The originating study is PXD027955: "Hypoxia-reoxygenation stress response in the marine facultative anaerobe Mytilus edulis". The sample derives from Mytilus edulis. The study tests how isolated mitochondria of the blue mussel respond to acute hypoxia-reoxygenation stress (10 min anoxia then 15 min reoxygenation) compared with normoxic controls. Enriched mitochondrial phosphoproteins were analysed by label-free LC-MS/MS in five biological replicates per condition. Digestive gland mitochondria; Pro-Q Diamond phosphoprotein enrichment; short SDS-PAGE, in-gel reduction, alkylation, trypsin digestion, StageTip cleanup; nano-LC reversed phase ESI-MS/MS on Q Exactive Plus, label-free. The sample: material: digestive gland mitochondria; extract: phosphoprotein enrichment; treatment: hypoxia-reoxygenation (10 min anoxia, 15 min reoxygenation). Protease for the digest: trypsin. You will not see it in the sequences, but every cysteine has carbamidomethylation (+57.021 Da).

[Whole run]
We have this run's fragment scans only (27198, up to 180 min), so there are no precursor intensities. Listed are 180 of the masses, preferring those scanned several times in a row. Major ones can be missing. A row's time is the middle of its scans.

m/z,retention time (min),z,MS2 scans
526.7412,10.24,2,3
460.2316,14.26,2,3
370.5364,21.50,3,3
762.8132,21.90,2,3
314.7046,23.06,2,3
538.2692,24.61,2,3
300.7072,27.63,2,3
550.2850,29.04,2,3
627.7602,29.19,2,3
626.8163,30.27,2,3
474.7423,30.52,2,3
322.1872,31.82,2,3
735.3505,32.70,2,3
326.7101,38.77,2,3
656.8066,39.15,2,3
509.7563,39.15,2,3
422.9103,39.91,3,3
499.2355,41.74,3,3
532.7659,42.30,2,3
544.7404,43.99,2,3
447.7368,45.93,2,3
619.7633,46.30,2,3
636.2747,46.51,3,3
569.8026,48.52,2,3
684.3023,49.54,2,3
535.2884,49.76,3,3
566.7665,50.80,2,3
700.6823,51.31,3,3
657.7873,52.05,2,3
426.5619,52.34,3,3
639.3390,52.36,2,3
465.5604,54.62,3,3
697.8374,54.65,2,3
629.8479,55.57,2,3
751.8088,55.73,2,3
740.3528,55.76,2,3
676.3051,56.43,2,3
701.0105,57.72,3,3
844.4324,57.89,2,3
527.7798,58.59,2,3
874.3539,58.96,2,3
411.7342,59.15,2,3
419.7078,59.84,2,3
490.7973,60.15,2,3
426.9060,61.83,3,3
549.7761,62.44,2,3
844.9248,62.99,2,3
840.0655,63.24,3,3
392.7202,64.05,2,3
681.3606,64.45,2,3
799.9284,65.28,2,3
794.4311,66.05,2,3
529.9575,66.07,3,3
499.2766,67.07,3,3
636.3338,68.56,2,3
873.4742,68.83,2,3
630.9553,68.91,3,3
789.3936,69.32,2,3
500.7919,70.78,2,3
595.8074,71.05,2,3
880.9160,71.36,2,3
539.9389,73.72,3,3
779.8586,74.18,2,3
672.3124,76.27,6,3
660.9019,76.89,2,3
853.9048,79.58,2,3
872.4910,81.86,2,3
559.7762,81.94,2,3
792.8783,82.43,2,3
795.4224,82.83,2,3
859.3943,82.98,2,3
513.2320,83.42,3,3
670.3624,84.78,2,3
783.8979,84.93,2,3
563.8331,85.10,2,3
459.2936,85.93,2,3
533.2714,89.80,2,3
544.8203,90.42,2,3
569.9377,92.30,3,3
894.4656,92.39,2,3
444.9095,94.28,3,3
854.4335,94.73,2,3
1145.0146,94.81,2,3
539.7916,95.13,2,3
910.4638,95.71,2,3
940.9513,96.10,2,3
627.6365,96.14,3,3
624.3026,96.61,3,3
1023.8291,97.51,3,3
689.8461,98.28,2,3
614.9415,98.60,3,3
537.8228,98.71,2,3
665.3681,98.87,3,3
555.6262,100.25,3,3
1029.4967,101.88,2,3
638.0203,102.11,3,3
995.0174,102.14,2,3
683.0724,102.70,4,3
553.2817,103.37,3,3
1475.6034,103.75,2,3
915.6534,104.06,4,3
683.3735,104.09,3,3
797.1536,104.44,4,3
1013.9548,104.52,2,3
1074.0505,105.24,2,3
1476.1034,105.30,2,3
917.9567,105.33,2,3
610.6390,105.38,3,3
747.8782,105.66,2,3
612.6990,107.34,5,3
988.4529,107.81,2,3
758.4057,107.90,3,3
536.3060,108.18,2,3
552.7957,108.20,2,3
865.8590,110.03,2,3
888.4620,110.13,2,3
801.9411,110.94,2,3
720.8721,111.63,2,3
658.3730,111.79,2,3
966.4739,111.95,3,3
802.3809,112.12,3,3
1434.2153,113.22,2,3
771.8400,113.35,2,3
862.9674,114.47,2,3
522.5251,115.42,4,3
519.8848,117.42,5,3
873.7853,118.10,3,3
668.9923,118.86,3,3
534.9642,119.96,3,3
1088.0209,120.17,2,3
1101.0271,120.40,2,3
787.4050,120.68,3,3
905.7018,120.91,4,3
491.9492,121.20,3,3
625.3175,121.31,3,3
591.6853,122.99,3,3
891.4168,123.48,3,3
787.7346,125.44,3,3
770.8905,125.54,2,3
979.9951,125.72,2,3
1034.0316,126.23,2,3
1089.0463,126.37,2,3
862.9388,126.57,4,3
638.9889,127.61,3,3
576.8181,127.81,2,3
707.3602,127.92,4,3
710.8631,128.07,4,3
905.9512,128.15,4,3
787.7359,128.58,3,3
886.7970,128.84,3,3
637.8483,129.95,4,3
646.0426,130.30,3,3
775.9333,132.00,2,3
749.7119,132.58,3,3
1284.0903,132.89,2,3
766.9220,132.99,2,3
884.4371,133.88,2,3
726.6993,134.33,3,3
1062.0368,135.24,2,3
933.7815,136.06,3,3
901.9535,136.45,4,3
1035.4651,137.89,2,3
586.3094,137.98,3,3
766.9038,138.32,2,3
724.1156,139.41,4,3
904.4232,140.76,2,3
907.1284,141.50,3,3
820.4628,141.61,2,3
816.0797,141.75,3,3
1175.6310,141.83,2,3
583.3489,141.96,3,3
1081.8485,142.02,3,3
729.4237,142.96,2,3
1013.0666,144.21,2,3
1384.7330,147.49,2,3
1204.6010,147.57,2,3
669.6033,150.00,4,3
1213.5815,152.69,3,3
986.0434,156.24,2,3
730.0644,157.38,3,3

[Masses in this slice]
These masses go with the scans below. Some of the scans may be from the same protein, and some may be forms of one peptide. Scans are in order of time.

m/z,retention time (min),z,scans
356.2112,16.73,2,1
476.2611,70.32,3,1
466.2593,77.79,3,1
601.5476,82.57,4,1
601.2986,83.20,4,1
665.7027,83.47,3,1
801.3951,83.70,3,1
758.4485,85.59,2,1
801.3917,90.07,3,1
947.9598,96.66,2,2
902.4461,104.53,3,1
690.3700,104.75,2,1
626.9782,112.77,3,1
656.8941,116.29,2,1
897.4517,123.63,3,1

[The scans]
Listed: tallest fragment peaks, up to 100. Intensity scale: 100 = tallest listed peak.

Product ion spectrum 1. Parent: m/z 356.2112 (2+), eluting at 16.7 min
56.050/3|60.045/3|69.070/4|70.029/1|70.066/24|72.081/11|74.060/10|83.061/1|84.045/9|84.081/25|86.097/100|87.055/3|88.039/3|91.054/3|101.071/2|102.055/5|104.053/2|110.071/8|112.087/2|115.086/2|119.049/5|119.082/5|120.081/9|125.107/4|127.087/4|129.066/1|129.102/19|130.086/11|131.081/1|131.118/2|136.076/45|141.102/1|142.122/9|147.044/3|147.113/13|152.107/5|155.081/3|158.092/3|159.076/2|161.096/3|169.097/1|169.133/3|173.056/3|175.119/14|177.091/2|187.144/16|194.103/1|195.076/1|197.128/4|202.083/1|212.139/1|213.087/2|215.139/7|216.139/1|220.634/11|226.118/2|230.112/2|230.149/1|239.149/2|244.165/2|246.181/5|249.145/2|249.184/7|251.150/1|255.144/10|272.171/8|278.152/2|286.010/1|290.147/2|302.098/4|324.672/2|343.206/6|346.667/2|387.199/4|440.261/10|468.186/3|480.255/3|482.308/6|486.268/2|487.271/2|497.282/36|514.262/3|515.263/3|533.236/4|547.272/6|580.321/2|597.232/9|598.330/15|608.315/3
Assigned peaks:
175.12,y1 +R
272.17,y2 +P
343.21,y3 +A
440.26,y4 +P
220.63,y4(2+)
497.28,y5 +G
249.15,y5(2+)
598.33,y6 +T
215.14,b2 +LT
158.09,y1-NH3
255.14,y2-NH3
480.26,y5-NH3
580.32,y6-H2O
197.13,b2-H2O
187.14,a2
244.17,a3
127.09,internal-GP-CO
131.08,internal-TG-CO
141.10,internal-PA-CO
155.08,internal-GP
159.08,internal-TG
169.10,internal-PA
226.12,internal-GPA
70.07,P immonium
74.06,T immonium
86.10,L/I immonium
112.09,R-NH3 immonium
216.14,b2 isotope
Putative peptide: LTGPAPR
ID confidence: confident, 99%
Also possible: none found

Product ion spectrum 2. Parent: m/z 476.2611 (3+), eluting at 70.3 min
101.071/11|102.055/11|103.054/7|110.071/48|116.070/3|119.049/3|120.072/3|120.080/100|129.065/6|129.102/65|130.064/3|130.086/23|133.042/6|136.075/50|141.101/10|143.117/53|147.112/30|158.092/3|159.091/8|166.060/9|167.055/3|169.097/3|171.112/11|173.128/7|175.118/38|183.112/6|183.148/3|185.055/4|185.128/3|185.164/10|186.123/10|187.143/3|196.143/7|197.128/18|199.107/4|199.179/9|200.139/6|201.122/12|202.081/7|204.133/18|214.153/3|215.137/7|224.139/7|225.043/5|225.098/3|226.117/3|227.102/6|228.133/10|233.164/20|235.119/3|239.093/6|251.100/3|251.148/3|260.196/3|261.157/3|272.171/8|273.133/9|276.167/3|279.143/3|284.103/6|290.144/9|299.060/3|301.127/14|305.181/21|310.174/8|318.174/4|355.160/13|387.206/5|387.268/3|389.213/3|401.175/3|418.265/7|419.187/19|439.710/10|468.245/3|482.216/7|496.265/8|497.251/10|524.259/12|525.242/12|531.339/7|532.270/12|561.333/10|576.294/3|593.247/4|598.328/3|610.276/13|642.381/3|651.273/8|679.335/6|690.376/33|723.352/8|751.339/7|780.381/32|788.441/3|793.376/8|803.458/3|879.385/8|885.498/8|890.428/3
Assigned peaks:
147.11,y1 +K
204.13,y2 +G
305.18,y3 +T
418.27,y4 +I
788.44,y7 +EQL
885.50,y8 +P
129.10,y1-H2O
130.09,y1-NH3
186.12,y2-H2O
201.12,y4-NH3(2+)
642.38,y6-NH3
224.14,b2-H2O
524.26,b4-H2O
525.24,b4-NH3
751.34,b6-NH3
439.71,b7-H2O(2+)
101.07,a1
214.15,a2
355.16,internal-PEQ
468.25,internal-PEQL
102.06,E immonium
110.07,H immonium
136.08,Y immonium
Putative peptide: QLYHPEQLITGK
ID confidence: confident, 99%
Also possible: none found

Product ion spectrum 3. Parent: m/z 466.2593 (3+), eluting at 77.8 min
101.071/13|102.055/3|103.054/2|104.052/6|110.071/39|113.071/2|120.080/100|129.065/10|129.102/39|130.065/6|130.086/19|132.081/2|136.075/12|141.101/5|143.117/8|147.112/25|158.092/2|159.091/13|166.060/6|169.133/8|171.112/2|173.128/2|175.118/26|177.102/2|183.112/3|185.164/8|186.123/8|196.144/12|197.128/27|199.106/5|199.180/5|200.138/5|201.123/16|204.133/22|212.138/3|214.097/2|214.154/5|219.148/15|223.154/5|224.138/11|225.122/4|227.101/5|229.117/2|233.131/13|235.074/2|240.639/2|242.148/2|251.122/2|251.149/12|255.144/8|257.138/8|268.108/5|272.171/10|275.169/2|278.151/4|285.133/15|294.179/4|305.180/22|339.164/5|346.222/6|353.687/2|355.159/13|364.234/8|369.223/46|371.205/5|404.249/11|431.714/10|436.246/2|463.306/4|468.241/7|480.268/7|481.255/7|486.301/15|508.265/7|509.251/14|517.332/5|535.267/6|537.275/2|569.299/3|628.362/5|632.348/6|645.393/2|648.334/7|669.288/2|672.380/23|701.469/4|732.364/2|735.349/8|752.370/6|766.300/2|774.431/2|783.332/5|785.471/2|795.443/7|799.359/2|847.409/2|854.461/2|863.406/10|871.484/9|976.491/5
Assigned peaks:
147.11,y1 +K
204.13,y2 +G
305.18,y3 +T
404.25,y4 +V
517.33,y5 +L
645.39,y6 +Q
774.43,y7 +E
871.48,y8 +P
436.25,y8(2+)
242.15,b2 +QL
752.37,b6
129.10,y1-H2O
130.09,y1-NH3
186.12,y2-H2O
628.36,y6-NH3
854.46,y8-NH3
569.30,y10-H2O(2+)
224.14,b2-H2O
225.12,b2-NH3
371.21,b3-H2O
508.27,b4-H2O
509.25,b4-NH3
735.35,b6-NH3
863.41,b7-NH3
431.71,b7-H2O(2+)
976.49,b8-NH3
101.07,a1
214.15,a2
355.16,internal-PEQ
468.24,internal-PEQL
102.06,E immonium
110.07,H immonium
120.08,F immonium
Putative peptide: QLFHPEQLVTGK
ID confidence: confident, 99%
Also possible: none found

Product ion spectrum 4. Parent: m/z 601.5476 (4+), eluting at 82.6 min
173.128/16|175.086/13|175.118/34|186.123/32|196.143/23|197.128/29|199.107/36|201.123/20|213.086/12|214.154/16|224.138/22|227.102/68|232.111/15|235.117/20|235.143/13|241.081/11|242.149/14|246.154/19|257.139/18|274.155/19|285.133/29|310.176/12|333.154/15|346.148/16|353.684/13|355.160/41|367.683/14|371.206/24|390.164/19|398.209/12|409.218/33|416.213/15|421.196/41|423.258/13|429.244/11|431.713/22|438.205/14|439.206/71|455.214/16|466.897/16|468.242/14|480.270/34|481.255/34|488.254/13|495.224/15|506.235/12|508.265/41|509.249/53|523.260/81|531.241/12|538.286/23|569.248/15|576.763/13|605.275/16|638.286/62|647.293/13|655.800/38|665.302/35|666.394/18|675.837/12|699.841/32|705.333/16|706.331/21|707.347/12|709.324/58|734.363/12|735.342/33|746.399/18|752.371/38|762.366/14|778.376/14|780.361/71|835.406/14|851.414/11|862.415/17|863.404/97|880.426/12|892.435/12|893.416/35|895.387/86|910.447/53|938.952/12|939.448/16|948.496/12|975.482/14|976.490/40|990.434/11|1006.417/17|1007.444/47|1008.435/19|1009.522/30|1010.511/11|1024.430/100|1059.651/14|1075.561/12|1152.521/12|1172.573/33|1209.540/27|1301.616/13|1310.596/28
Assigned peaks:
175.12,y1 +R
246.15,y2 +A
409.22,y3 +Y
523.26,y4 +N
638.29,y5 +N(+0.98)
709.32,y6 +A
780.36,y7 +A
895.39,y8 +D
1024.43,y9 +E
1152.52,y10 +K
576.76,y10(2+)
1209.54,y11 +G
605.28,y11(2+)
705.33,y13(2+) +IS
938.95,y17(2+)
506.24,y4-NH3
1006.42,y9-H2O
509.25,b4-H2O
735.34,b6-H2O
863.40,b7-H2O
976.49,b8-H2O
355.16,internal-PEQ
468.24,internal-PEQL
939.45,y17(2+) isotope
Putative peptide: ELFHPEQLISGKEDAAN(+0.98)NYAR
ID confidence: confident, 98%
Also possible: none found

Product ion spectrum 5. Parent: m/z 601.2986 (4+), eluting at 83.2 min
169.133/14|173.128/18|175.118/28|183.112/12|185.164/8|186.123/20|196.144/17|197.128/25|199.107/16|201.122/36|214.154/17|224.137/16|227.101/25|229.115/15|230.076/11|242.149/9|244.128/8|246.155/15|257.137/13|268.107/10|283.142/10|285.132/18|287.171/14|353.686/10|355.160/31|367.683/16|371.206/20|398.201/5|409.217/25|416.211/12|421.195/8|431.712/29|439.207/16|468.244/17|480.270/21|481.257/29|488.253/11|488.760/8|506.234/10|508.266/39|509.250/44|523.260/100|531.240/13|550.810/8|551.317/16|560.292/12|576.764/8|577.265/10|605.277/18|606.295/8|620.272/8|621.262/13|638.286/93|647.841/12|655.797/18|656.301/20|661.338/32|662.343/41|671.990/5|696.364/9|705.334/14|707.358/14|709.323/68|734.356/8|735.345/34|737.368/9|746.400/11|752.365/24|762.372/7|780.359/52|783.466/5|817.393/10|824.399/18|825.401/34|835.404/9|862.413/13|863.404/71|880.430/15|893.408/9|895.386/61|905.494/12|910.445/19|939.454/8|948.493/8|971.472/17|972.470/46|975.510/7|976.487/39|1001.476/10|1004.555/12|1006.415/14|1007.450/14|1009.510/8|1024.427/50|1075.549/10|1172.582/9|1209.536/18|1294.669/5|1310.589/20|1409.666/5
Against scan 3, this peptide measures about 1005.41 Da heavier. Shared peaks include that scan's b2 and b6. Moved by the same mass: that scan's y2 to 1209.54 (y11 here), y3 to 1310.59 (y12 here), y4 to 1409.67 (y13 here).
Assigned peaks:
175.12,y1 +R
246.16,y2 +A
409.22,y3 +Y
523.26,y4 +N
638.29,y5 +N(+0.98)
709.32,y6 +A
780.36,y7 +A
895.39,y8 +D
1024.43,y9 +E
576.76,y10(2+) +K
1209.54,y11 +G
605.28,y11(2+)
1310.59,y12 +T
655.80,y12(2+)
1409.67,y13 +V
705.33,y13(2+)
671.99,y18(3+)
242.15,b2 +QL
752.37,b6
880.43,b7 +Q
506.23,y4-NH3
621.26,y5-NH3
1006.42,y9-H2O
817.39,y15-NH3(2+)
224.14,b2-H2O
371.21,b3-H2O
508.27,b4-H2O
509.25,b4-NH3
606.30,b5-NH3
734.36,b6-H2O
735.35,b6-NH3
367.68,b6-H2O(2+)
862.41,b7-H2O
863.40,b7-NH3
431.71,b7-H2O(2+)
976.49,b8-NH3
488.25,b8-H2O(2+)
1075.55,b9-NH3
214.15,a2
173.13,internal-VT-CO
183.11,internal-VT-H2O
186.12,internal-GK
199.11,internal-PE-CO
201.12,internal-VT
227.10,internal-PE
230.08,internal-N(+0.98)N
257.14,internal-FH-CO
285.13,internal-FH
287.17,internal-TGK
355.16,internal-PEQ
416.21,internal-TGKE
468.24,internal-PEQL
577.27,y10(2+) isotope
656.30,y12(2+) isotope
Putative peptide: QLFHPEQLVTGKEDAAN(+0.98)NYAR
ID confidence: confident, 99%
Also possible: none found

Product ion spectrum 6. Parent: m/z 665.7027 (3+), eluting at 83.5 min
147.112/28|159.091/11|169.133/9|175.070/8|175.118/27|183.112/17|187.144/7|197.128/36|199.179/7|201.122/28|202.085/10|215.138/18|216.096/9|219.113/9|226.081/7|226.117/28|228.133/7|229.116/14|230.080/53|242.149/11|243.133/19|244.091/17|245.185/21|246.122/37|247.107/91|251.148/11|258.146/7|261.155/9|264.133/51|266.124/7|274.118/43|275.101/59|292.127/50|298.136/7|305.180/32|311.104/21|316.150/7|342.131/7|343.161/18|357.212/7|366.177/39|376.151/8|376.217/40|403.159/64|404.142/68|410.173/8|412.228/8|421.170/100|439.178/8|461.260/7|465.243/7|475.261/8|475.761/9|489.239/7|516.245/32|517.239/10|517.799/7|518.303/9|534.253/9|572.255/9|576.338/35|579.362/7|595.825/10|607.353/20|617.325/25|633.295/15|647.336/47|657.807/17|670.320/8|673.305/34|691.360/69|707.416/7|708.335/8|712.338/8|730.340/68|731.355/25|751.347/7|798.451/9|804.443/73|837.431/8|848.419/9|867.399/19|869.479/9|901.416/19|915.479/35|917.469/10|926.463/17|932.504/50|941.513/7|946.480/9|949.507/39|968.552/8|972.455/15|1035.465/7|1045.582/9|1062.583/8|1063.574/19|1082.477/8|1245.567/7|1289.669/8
Assigned peaks:
147.11,y1 +K
305.18,y3 +GT
376.22,y4 +A
576.34,y6 +SL
691.36,y7 +D
804.44,y8 +L
932.50,y9 +Q
1045.58,y10 +L
357.21,b3 +LKD
607.35,b5 +LH
949.51,b8 +VNE
475.26,b8(2+)
1062.58,b9 +L
595.83,b10(2+) +Q
915.48,y9-NH3
579.36,a5
242.15,internal-LAG
298.14,internal-LDS-H2O
316.15,internal-LDS
343.16,internal-VNE
366.18,internal-DLH
465.24,internal-DLHV
475.76,b8(2+) isotope
Putative peptide: LKDLHVNELQLDSLAGTK via the M+1 peak
ID confidence: confident, 99%
Also possible: none found

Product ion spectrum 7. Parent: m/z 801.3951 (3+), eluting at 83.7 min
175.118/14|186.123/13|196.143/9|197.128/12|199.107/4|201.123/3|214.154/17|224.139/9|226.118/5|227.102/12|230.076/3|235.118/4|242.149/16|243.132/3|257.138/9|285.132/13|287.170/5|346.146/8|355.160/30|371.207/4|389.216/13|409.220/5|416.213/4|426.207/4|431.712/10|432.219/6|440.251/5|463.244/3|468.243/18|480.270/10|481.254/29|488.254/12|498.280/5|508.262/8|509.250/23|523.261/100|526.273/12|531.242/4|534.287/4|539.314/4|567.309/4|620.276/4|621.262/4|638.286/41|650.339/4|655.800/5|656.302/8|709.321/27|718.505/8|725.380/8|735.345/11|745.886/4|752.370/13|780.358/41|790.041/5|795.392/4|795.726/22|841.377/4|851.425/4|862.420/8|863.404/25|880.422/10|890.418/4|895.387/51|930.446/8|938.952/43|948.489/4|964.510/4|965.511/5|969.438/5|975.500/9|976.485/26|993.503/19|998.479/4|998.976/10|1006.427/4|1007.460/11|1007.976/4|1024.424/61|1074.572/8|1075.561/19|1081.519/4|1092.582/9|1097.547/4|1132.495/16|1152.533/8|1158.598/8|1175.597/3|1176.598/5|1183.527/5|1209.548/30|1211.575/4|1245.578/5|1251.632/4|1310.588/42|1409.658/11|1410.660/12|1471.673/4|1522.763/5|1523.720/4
The same neutral mass as scan 5, at another charge and at about the same time. Recurring here: that scan's y6, y7, y8, y9, y11, y12, y12(2+) and y13.
Assigned peaks:
175.12,y1 +R
409.22,y3 +YA
523.26,y4 +N
638.29,y5 +N(+0.98)
709.32,y6 +A
355.16,y6(2+)
780.36,y7 +A
895.39,y8 +D
1024.42,y9 +E
1152.53,y10 +K
1209.55,y11 +G
1310.59,y12 +T
655.80,y12(2+)
1409.66,y13 +V
1522.76,y14 +L
890.42,y16(2+) +EQ
938.95,y17(2+) +P
242.15,b2 +QL
389.22,b3 +F
526.27,b4 +H
752.37,b6 +PE
880.42,b7 +Q
993.50,b8 +L
1092.58,b9 +V
621.26,y5-NH3
1006.43,y9-H2O
930.45,y17-NH3(2+)
998.48,y18-H2O(2+)
998.98,y18-NH3(2+)
224.14,b2-H2O
371.21,b3-H2O
508.26,b4-H2O
509.25,b4-NH3
735.35,b6-NH3
862.42,b7-H2O
863.40,b7-NH3
431.71,b7-H2O(2+)
975.50,b8-H2O
976.49,b8-NH3
488.25,b8-H2O(2+)
1074.57,b9-H2O
1075.56,b9-NH3
1175.60,b10-H2O
1176.60,b10-NH3
745.89,b13-NH3(2+)
214.15,a2
498.28,a4
965.51,a8
795.39,parent-H2O(3+)
795.73,parent-NH3(3+)
186.12,internal-GK
199.11,internal-PE-CO
201.12,internal-VT
227.10,internal-PE
230.08,internal-N(+0.98)N
235.12,internal-HP
257.14,internal-FH-CO
285.13,internal-FH
287.17,internal-TGK
416.21,internal-TGKE
468.24,internal-PEQL
567.31,internal-PEQLV
1410.66,y13 isotope
Putative peptide: QLFHPEQLVTGKEDAAN(+0.98)NYAR
ID confidence: confident, 98%
Also possible: none found

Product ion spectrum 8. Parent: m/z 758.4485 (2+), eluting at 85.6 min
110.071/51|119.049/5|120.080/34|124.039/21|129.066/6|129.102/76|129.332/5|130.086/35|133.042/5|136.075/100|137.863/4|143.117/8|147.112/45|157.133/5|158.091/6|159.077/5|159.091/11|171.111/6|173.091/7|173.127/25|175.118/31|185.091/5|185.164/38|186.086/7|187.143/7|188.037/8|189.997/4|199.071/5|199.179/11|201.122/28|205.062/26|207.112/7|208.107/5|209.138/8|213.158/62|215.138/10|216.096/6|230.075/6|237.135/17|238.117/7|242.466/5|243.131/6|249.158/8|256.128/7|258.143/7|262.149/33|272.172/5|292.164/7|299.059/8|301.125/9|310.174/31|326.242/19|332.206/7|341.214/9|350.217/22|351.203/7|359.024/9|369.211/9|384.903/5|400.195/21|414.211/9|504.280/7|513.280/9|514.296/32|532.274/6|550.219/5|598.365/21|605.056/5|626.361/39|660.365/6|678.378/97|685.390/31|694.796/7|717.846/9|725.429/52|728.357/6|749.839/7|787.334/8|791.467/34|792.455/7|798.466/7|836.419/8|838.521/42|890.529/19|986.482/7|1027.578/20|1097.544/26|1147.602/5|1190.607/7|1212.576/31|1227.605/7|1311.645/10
Assigned peaks:
147.11,y1 +K
310.17,y2 +Y
678.38,y6
791.47,y7 +I
890.53,y8 +V
1027.58,y9 +H
514.30,y9(2+)
213.16,b2 +VL
326.24,b3 +L
626.36,b5 +YH
725.43,b6 +V
838.52,b7 +I
685.39,b12(2+)
129.10,y1-H2O
130.09,y1-NH3
292.16,y2-H2O
660.37,y6-H2O
185.16,a2
598.37,a5
159.08,internal-GT
187.14,internal-TI-CO
209.14,internal-HV-CO
215.14,internal-TI
237.14,internal-HV
238.12,internal-PGT-H2O
256.13,internal-PGT
350.22,internal-HVI
369.21,internal-IPGT
400.20,internal-YHV
414.21,internal-LYH
513.28,internal-LYHV
532.27,internal-PGTIY
110.07,H immonium
136.08,Y immonium
Putative peptide: VLLYHVIPGTIYK
ID confidence: confident, 99%
Also possible: none found

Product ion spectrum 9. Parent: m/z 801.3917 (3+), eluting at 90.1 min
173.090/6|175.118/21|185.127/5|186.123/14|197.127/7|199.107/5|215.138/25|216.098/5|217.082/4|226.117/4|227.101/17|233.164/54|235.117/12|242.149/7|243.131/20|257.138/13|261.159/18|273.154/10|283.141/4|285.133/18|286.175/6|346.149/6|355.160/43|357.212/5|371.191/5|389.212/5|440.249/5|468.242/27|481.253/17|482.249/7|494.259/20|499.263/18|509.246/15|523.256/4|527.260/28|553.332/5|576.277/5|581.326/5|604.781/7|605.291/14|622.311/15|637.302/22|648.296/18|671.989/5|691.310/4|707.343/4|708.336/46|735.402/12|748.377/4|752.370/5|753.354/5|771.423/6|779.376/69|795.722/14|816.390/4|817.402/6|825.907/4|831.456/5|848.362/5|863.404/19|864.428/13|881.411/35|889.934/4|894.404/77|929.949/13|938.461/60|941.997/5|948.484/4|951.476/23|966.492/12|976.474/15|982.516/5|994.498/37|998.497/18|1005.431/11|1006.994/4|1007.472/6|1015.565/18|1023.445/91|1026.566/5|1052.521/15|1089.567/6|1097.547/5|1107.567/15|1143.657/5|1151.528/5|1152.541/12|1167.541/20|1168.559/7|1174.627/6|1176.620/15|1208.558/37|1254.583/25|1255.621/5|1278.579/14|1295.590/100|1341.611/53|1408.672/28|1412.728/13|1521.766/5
Against scan 4, the neutral mass is about 1.01 Da lighter. Shared peaks include scan 4's y1 and y4. Moved by the same mass, divided by the ion's charge: scan 4's y9 to 1023.45, y10 to 1151.53, y11 to 1208.56, y11(2+) to 604.78, y17(2+) to 938.46.
Assigned peaks:
175.12,y1 +R
523.26,y4 +NYA
637.30,y5 +N
708.34,y6 +A
779.38,y7 +A
894.40,y8 +D
1023.45,y9 +E
1151.53,y10 +K
576.28,y10(2+)
1208.56,y11 +G
604.78,y11(2+)
1295.59,y12 +S
648.30,y12(2+)
1408.67,y13 +I
1521.77,y14 +L
889.93,y16(2+) +EQ
938.46,y17(2+) +P
1006.99,y18(2+) +H
243.13,b2 +EL
527.26,b4 +FH
753.35,b6 +PE
881.41,b7 +Q
994.50,b8 +L
1107.57,b9 +I
691.31,y6-NH3
1005.43,y9-H2O
1278.58,y12-NH3
752.37,y14-H2O(2+)
929.95,y17-NH3(2+)
509.25,b4-H2O
863.40,b7-H2O
976.47,b8-H2O
1089.57,b9-H2O
215.14,a2
499.26,a4
795.72,parent-NH3(3+)
186.12,internal-GK
199.11,internal-PE-CO
227.10,internal-PE
233.16,internal-LF-CO
235.12,internal-HP
242.15,internal-QL
257.14,internal-FH-CO
261.16,internal-LF
273.15,internal-SGK
285.13,internal-FH
355.16,internal-PEQ
371.19,internal-EQL
468.24,internal-PEQL
581.33,internal-PEQLI
Putative peptide: ELFHPEQLISGKEDAANNYAR
ID confidence: confident, 99%
Also possible: none found

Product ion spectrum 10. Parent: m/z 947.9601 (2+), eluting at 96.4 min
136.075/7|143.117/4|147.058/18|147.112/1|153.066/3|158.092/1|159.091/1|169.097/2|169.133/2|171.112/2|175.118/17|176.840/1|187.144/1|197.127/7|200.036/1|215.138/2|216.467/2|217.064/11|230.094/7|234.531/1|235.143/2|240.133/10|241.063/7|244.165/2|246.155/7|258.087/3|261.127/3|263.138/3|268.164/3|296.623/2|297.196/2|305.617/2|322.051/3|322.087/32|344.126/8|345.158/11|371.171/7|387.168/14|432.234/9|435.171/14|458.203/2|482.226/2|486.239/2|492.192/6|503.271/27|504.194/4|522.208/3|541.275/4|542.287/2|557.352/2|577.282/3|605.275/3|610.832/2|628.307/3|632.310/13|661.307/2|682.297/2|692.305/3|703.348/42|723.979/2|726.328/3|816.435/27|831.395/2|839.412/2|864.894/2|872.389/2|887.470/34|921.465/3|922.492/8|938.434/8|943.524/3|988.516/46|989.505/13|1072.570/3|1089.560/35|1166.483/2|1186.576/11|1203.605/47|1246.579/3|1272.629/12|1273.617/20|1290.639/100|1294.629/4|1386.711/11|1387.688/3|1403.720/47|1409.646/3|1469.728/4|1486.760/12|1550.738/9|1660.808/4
Assigned peaks:
175.12,y1 +R
246.16,y2 +A
432.23,y3 +W
503.27,y4 +A
632.31,y5 +E
703.35,y6 +A
816.44,y7 +I
887.47,y8 +A
988.52,y9 +T
1089.56,y10 +T
1203.61,y11 +N
1290.64,y12 +S
1403.72,y13 +L
345.16,b3 +ALC
492.19,b4 +M(+15.99)
605.28,b5 +L
692.31,b6 +S
158.09,y1-NH3
486.24,y4-NH3
1186.58,y11-NH3
1272.63,y12-H2O
1273.62,y12-NH3
1486.76,y14-CH4SO
541.28,b5-CH4SO
628.31,b6-CH4SO
1246.58,b12-NH3
577.28,a5
261.13,internal-M(+15.99)L
387.17,internal-EAW
458.20,internal-AEAW
159.09,W immonium
Putative peptide: ALCM(+15.99)LSNTTAIAEAWAR
ID confidence: confident, 99%
Also possible: none found

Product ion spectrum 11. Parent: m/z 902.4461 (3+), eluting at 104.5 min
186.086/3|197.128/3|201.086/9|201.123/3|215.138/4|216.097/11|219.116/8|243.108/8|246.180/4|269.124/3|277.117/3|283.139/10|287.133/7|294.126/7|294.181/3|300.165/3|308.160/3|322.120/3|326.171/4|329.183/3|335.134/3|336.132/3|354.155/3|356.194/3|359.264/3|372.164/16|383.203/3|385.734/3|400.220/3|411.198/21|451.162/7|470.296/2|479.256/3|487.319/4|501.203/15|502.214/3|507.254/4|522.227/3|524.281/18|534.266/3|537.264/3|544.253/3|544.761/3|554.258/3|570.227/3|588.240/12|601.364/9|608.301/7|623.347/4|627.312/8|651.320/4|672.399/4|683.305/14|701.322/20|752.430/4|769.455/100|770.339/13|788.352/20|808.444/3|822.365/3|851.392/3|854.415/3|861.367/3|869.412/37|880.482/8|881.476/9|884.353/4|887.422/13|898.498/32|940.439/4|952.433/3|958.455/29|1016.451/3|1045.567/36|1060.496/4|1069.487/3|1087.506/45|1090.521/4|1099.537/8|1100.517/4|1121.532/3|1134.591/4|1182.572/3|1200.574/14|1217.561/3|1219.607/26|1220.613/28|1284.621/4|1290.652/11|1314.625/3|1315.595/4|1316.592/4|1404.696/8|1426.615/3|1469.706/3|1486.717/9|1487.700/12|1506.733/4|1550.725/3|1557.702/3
Assigned peaks: -
Putative peptide: unidentified

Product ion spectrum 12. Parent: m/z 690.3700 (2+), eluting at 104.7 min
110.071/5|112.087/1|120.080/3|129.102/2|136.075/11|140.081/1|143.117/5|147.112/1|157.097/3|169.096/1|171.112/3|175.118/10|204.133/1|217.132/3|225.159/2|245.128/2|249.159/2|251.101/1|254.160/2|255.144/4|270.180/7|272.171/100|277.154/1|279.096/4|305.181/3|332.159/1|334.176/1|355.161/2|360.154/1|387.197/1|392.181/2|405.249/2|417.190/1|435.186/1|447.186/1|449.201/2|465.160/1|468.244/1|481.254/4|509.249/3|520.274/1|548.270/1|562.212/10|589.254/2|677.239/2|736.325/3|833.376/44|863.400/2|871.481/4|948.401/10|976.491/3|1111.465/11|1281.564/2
Compared with scan 3, the neutral mass is about 17.03 Da lighter. Shared peaks include scan 3's y1, y2, y3 and y8.
Assigned peaks:
147.11,y1 +K
204.13,y2 +G
305.18,y3 +T
871.48,y8
509.25,b4
863.40,b7 +PEQ
976.49,b8 +L
129.10,y1-H2O
355.16,b3-NH3
481.25,a4
110.07,H immonium
120.08,F immonium
Putative peptide: (-17.03)-QLFHPEQLVTGK
ID confidence: probable, 90%
Also possible: none found
Likely interfering peptide: VGIYDPFSDDPR (2+, m/z 690.82): b2 157.10, y1 175.12, b3 270.18, y2 272.17, y3 387.20, b5 548.27, y5 589.25, y6 736.33, y7 833.38, y8 948.40, y9 1111.47, y11 1281.56

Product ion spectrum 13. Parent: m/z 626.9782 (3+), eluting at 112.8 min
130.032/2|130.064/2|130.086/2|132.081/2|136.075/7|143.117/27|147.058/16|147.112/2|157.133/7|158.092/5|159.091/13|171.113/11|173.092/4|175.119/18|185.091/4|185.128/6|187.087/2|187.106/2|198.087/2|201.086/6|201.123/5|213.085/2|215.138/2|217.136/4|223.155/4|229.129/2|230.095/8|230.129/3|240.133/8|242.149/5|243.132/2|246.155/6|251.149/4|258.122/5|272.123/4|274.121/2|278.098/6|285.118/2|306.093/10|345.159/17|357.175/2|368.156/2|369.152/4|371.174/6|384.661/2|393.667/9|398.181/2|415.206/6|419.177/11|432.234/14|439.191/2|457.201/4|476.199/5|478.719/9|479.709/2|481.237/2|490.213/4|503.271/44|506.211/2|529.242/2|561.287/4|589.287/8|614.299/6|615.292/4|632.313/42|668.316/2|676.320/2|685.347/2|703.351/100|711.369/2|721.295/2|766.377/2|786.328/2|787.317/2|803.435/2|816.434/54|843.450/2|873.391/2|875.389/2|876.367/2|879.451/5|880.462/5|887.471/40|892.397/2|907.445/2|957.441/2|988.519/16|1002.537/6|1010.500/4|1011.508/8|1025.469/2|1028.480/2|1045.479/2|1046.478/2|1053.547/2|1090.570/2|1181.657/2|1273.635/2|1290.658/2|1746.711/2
Against scan 10, this peptide measures about 15.99 Da lighter. The peaks in common include that scan's y2, y3, y4, y5, y6, y7, y8 and y9. Moved by the same mass: scan 10's b4 to 476.20, b5 to 589.29, b6 to 676.32.
Assigned peaks:
175.12,y1 +R
246.16,y2 +A
432.23,y3 +W
503.27,y4 +A
632.31,y5 +E
703.35,y6 +A
816.43,y7 +I
887.47,y8 +A
988.52,y9 +T
185.13,b2 +AL
345.16,b3 +C
476.20,b4 +M
589.29,b5 +L
676.32,b6 +S
158.09,y1-NH3
229.13,y2-NH3
415.21,y3-NH3
614.30,y5-H2O
615.29,y5-NH3
873.39,b8-H2O
1045.48,b10-H2O
157.13,a2
561.29,a5
173.09,internal-TA
201.09,internal-AE
201.12,internal-LS
230.13,internal-AW-CO
258.12,internal-AW
272.12,internal-AEA
274.12,internal-LC
159.09,W immonium
1046.48,b10-H2O isotope
Putative peptide: ALCMLSNTTAIAEAWAR
ID confidence: confident, 99%
Also possible: none found

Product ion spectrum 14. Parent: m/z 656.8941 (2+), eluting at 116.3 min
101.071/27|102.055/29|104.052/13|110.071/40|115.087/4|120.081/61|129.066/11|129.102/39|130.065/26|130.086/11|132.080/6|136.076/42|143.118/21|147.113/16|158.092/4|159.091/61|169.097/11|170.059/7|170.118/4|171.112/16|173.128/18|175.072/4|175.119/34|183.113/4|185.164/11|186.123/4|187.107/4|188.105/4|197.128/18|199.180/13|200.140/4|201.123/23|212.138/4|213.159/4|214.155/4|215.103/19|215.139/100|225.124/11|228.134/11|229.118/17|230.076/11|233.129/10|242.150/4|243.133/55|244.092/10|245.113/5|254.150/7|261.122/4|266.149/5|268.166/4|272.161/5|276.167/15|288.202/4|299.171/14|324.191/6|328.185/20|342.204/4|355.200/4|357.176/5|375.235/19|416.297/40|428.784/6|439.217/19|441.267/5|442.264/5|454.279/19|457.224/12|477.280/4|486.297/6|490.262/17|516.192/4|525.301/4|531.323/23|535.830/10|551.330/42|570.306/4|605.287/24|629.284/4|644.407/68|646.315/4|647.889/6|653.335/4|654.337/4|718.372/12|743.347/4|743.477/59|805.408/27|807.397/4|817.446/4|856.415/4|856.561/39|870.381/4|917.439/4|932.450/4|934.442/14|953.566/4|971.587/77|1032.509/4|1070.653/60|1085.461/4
Assigned peaks:
175.12,y1 +R
288.20,y2 +I
416.30,y3 +K
531.32,y4 +D
644.41,y5 +L
743.48,y6 +V
856.56,y7 +L
428.78,y7(2+)
971.59,y8 +D
486.30,y8(2+)
1070.65,y9 +V
535.83,y9(2+)
243.13,b2 +EI
342.20,b3 +V
457.22,b4 +D
570.31,b5 +L
158.09,y1-NH3
953.57,y8-H2O
225.12,b2-H2O
324.19,b3-H2O
439.22,b4-H2O
102.06,a1
215.14,a2
647.89,parent-H2O(2+)
185.16,internal-IV-CO
187.11,internal-VD-CO
201.12,internal-DL-CO
213.16,internal-IV
215.10,internal-VD
229.12,internal-DL
328.19,internal-IVD
441.27,internal-IVDL
Putative peptide: EIVDLVLDKIR
ID confidence: confident, 99%
Also possible: none found

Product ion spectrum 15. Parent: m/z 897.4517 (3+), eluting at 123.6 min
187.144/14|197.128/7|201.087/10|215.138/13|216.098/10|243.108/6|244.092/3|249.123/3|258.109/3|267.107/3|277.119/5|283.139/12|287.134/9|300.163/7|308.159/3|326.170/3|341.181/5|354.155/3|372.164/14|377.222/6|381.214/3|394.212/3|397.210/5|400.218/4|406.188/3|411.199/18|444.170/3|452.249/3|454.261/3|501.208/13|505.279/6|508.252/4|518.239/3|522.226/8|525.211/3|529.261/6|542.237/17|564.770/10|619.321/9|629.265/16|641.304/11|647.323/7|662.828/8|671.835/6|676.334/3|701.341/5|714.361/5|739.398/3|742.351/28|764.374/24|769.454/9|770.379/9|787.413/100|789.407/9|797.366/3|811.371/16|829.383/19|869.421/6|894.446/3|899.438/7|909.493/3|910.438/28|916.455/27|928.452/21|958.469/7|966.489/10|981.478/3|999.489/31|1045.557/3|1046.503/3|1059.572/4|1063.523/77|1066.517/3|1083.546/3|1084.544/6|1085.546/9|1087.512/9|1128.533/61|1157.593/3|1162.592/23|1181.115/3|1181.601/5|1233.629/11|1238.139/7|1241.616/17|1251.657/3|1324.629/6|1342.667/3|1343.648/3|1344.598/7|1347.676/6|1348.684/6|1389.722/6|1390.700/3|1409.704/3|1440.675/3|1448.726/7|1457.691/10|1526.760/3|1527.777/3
Assigned peaks:
377.22,y3 +MVK
505.28,y4 +Q
619.32,y5 +N
787.41,y7 +PA
394.21,y7(2+)
916.46,y8 +E
1063.52,y9 +F
1162.59,y10 +V
1233.63,y11 +A
1347.68,y12 +N
1448.73,y13 +T
372.16,b3 +AYH
501.21,b4 +E
629.27,b5 +Q
742.35,b6 +L
829.38,b7 +S
928.45,b8 +V
999.49,b9 +A
1128.53,b10 +E
564.77,b10(2+)
1241.62,b11 +I
1342.67,b12 +T
671.84,b12(2+)
764.37,b14(2+) +NA
770.38,y7-NH3
899.44,y8-NH3
1046.50,y9-NH3
354.16,b3-H2O
811.37,b7-H2O
406.19,b7-H2O(2+)
910.44,b8-H2O
981.48,b9-H2O
662.83,b12-H2O(2+)
714.36,a6
187.14,internal-IT-CO
197.13,internal-IT-H2O
201.09,internal-AE
215.14,internal-IT
216.10,internal-TN
243.11,internal-NQ
249.12,internal-FE-CO
258.11,internal-EQ
267.11,internal-HE
277.12,internal-FE
283.14,internal-PAN
287.13,internal-TNA
400.22,internal-ITNA
411.20,internal-PANQ
508.25,internal-HEQL
542.24,internal-PANQM
641.30,internal-PANQMV
1348.68,y12 isotope
Putative peptide: AYHEQLSVAEITNAVFEPANQMVK via the M+1 peak
ID confidence: confident, 99%
Also possible: none found

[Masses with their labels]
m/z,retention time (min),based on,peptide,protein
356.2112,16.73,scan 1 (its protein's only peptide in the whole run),LTGPAPR,Uncharacterized protein (A0A8S3S624) (rests on one peptide)
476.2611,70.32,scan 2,QLYHPEQLITGK,a variant or close relative of Tubulin alpha chain (A0A8S3S9R3)
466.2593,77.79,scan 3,QLFHPEQLVTGK,a variant or close relative of Tubulin alpha chain (A0A8S3S9R3)
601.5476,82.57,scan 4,ELFHPEQLISGKEDAAN(+0.98)NYAR,a variant or close relative of Tubulin alpha chain (A0A8S3S9R3)
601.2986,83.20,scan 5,QLFHPEQLVTGKEDAAN(+0.98)NYAR,a variant or close relative of Tubulin alpha chain (A0A8S3S9R3)
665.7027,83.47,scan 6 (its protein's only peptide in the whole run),LKDLHVNELQLDSLAGTK via the M+1 peak,FAS1 domain-containing protein (A0A8S3V683) (rests on one peptide)
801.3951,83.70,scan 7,QLFHPEQLVTGKEDAAN(+0.98)NYAR,a variant or close relative of Tubulin alpha chain (A0A8S3S9R3)
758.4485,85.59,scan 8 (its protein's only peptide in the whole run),VLLYHVIPGTIYK,FAS1 domain-containing protein (A0A8S3V683) (rests on one peptide)
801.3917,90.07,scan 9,ELFHPEQLISGKEDAANNYAR,a variant or close relative of Tubulin alpha chain (A0A8S3S9R3)
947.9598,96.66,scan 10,ALCM(+15.99)LSNTTAIAEAWAR,a variant or close relative of Tubulin alpha chain (A0A8S3S9R3)
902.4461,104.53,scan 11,not assigned,-
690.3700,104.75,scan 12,(-17.03)-QLFHPEQLVTGK,a variant or close relative of Tubulin alpha chain (A0A8S3S9R3)
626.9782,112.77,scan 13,ALCMLSNTTAIAEAWAR,a variant or close relative of Tubulin alpha chain (A0A8S3S9R3)
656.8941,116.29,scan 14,EIVDLVLDKIR,a variant or close relative of Tubulin alpha chain (A0A8S3S9R3)
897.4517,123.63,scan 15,AYHEQLSVAEITNAVFEPANQMVK via the M+1 peak,a variant or close relative of Tubulin alpha chain (A0A8S3S9R3)

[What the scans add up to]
- Scans 2, 3, 4, 5, 7, 9, 10, 12, 13, 14 and 15: 7 peptides of Tubulin alpha chain (MEDL_28914, A0A8S3S9R3) or of its close relatives.
- Scans 6 and 8: 2 peptides of FAS1 domain-containing protein (MEDL_61382, A0A8S3V683). These scans cover residues 100-117 and 224-236 of its 303 residues.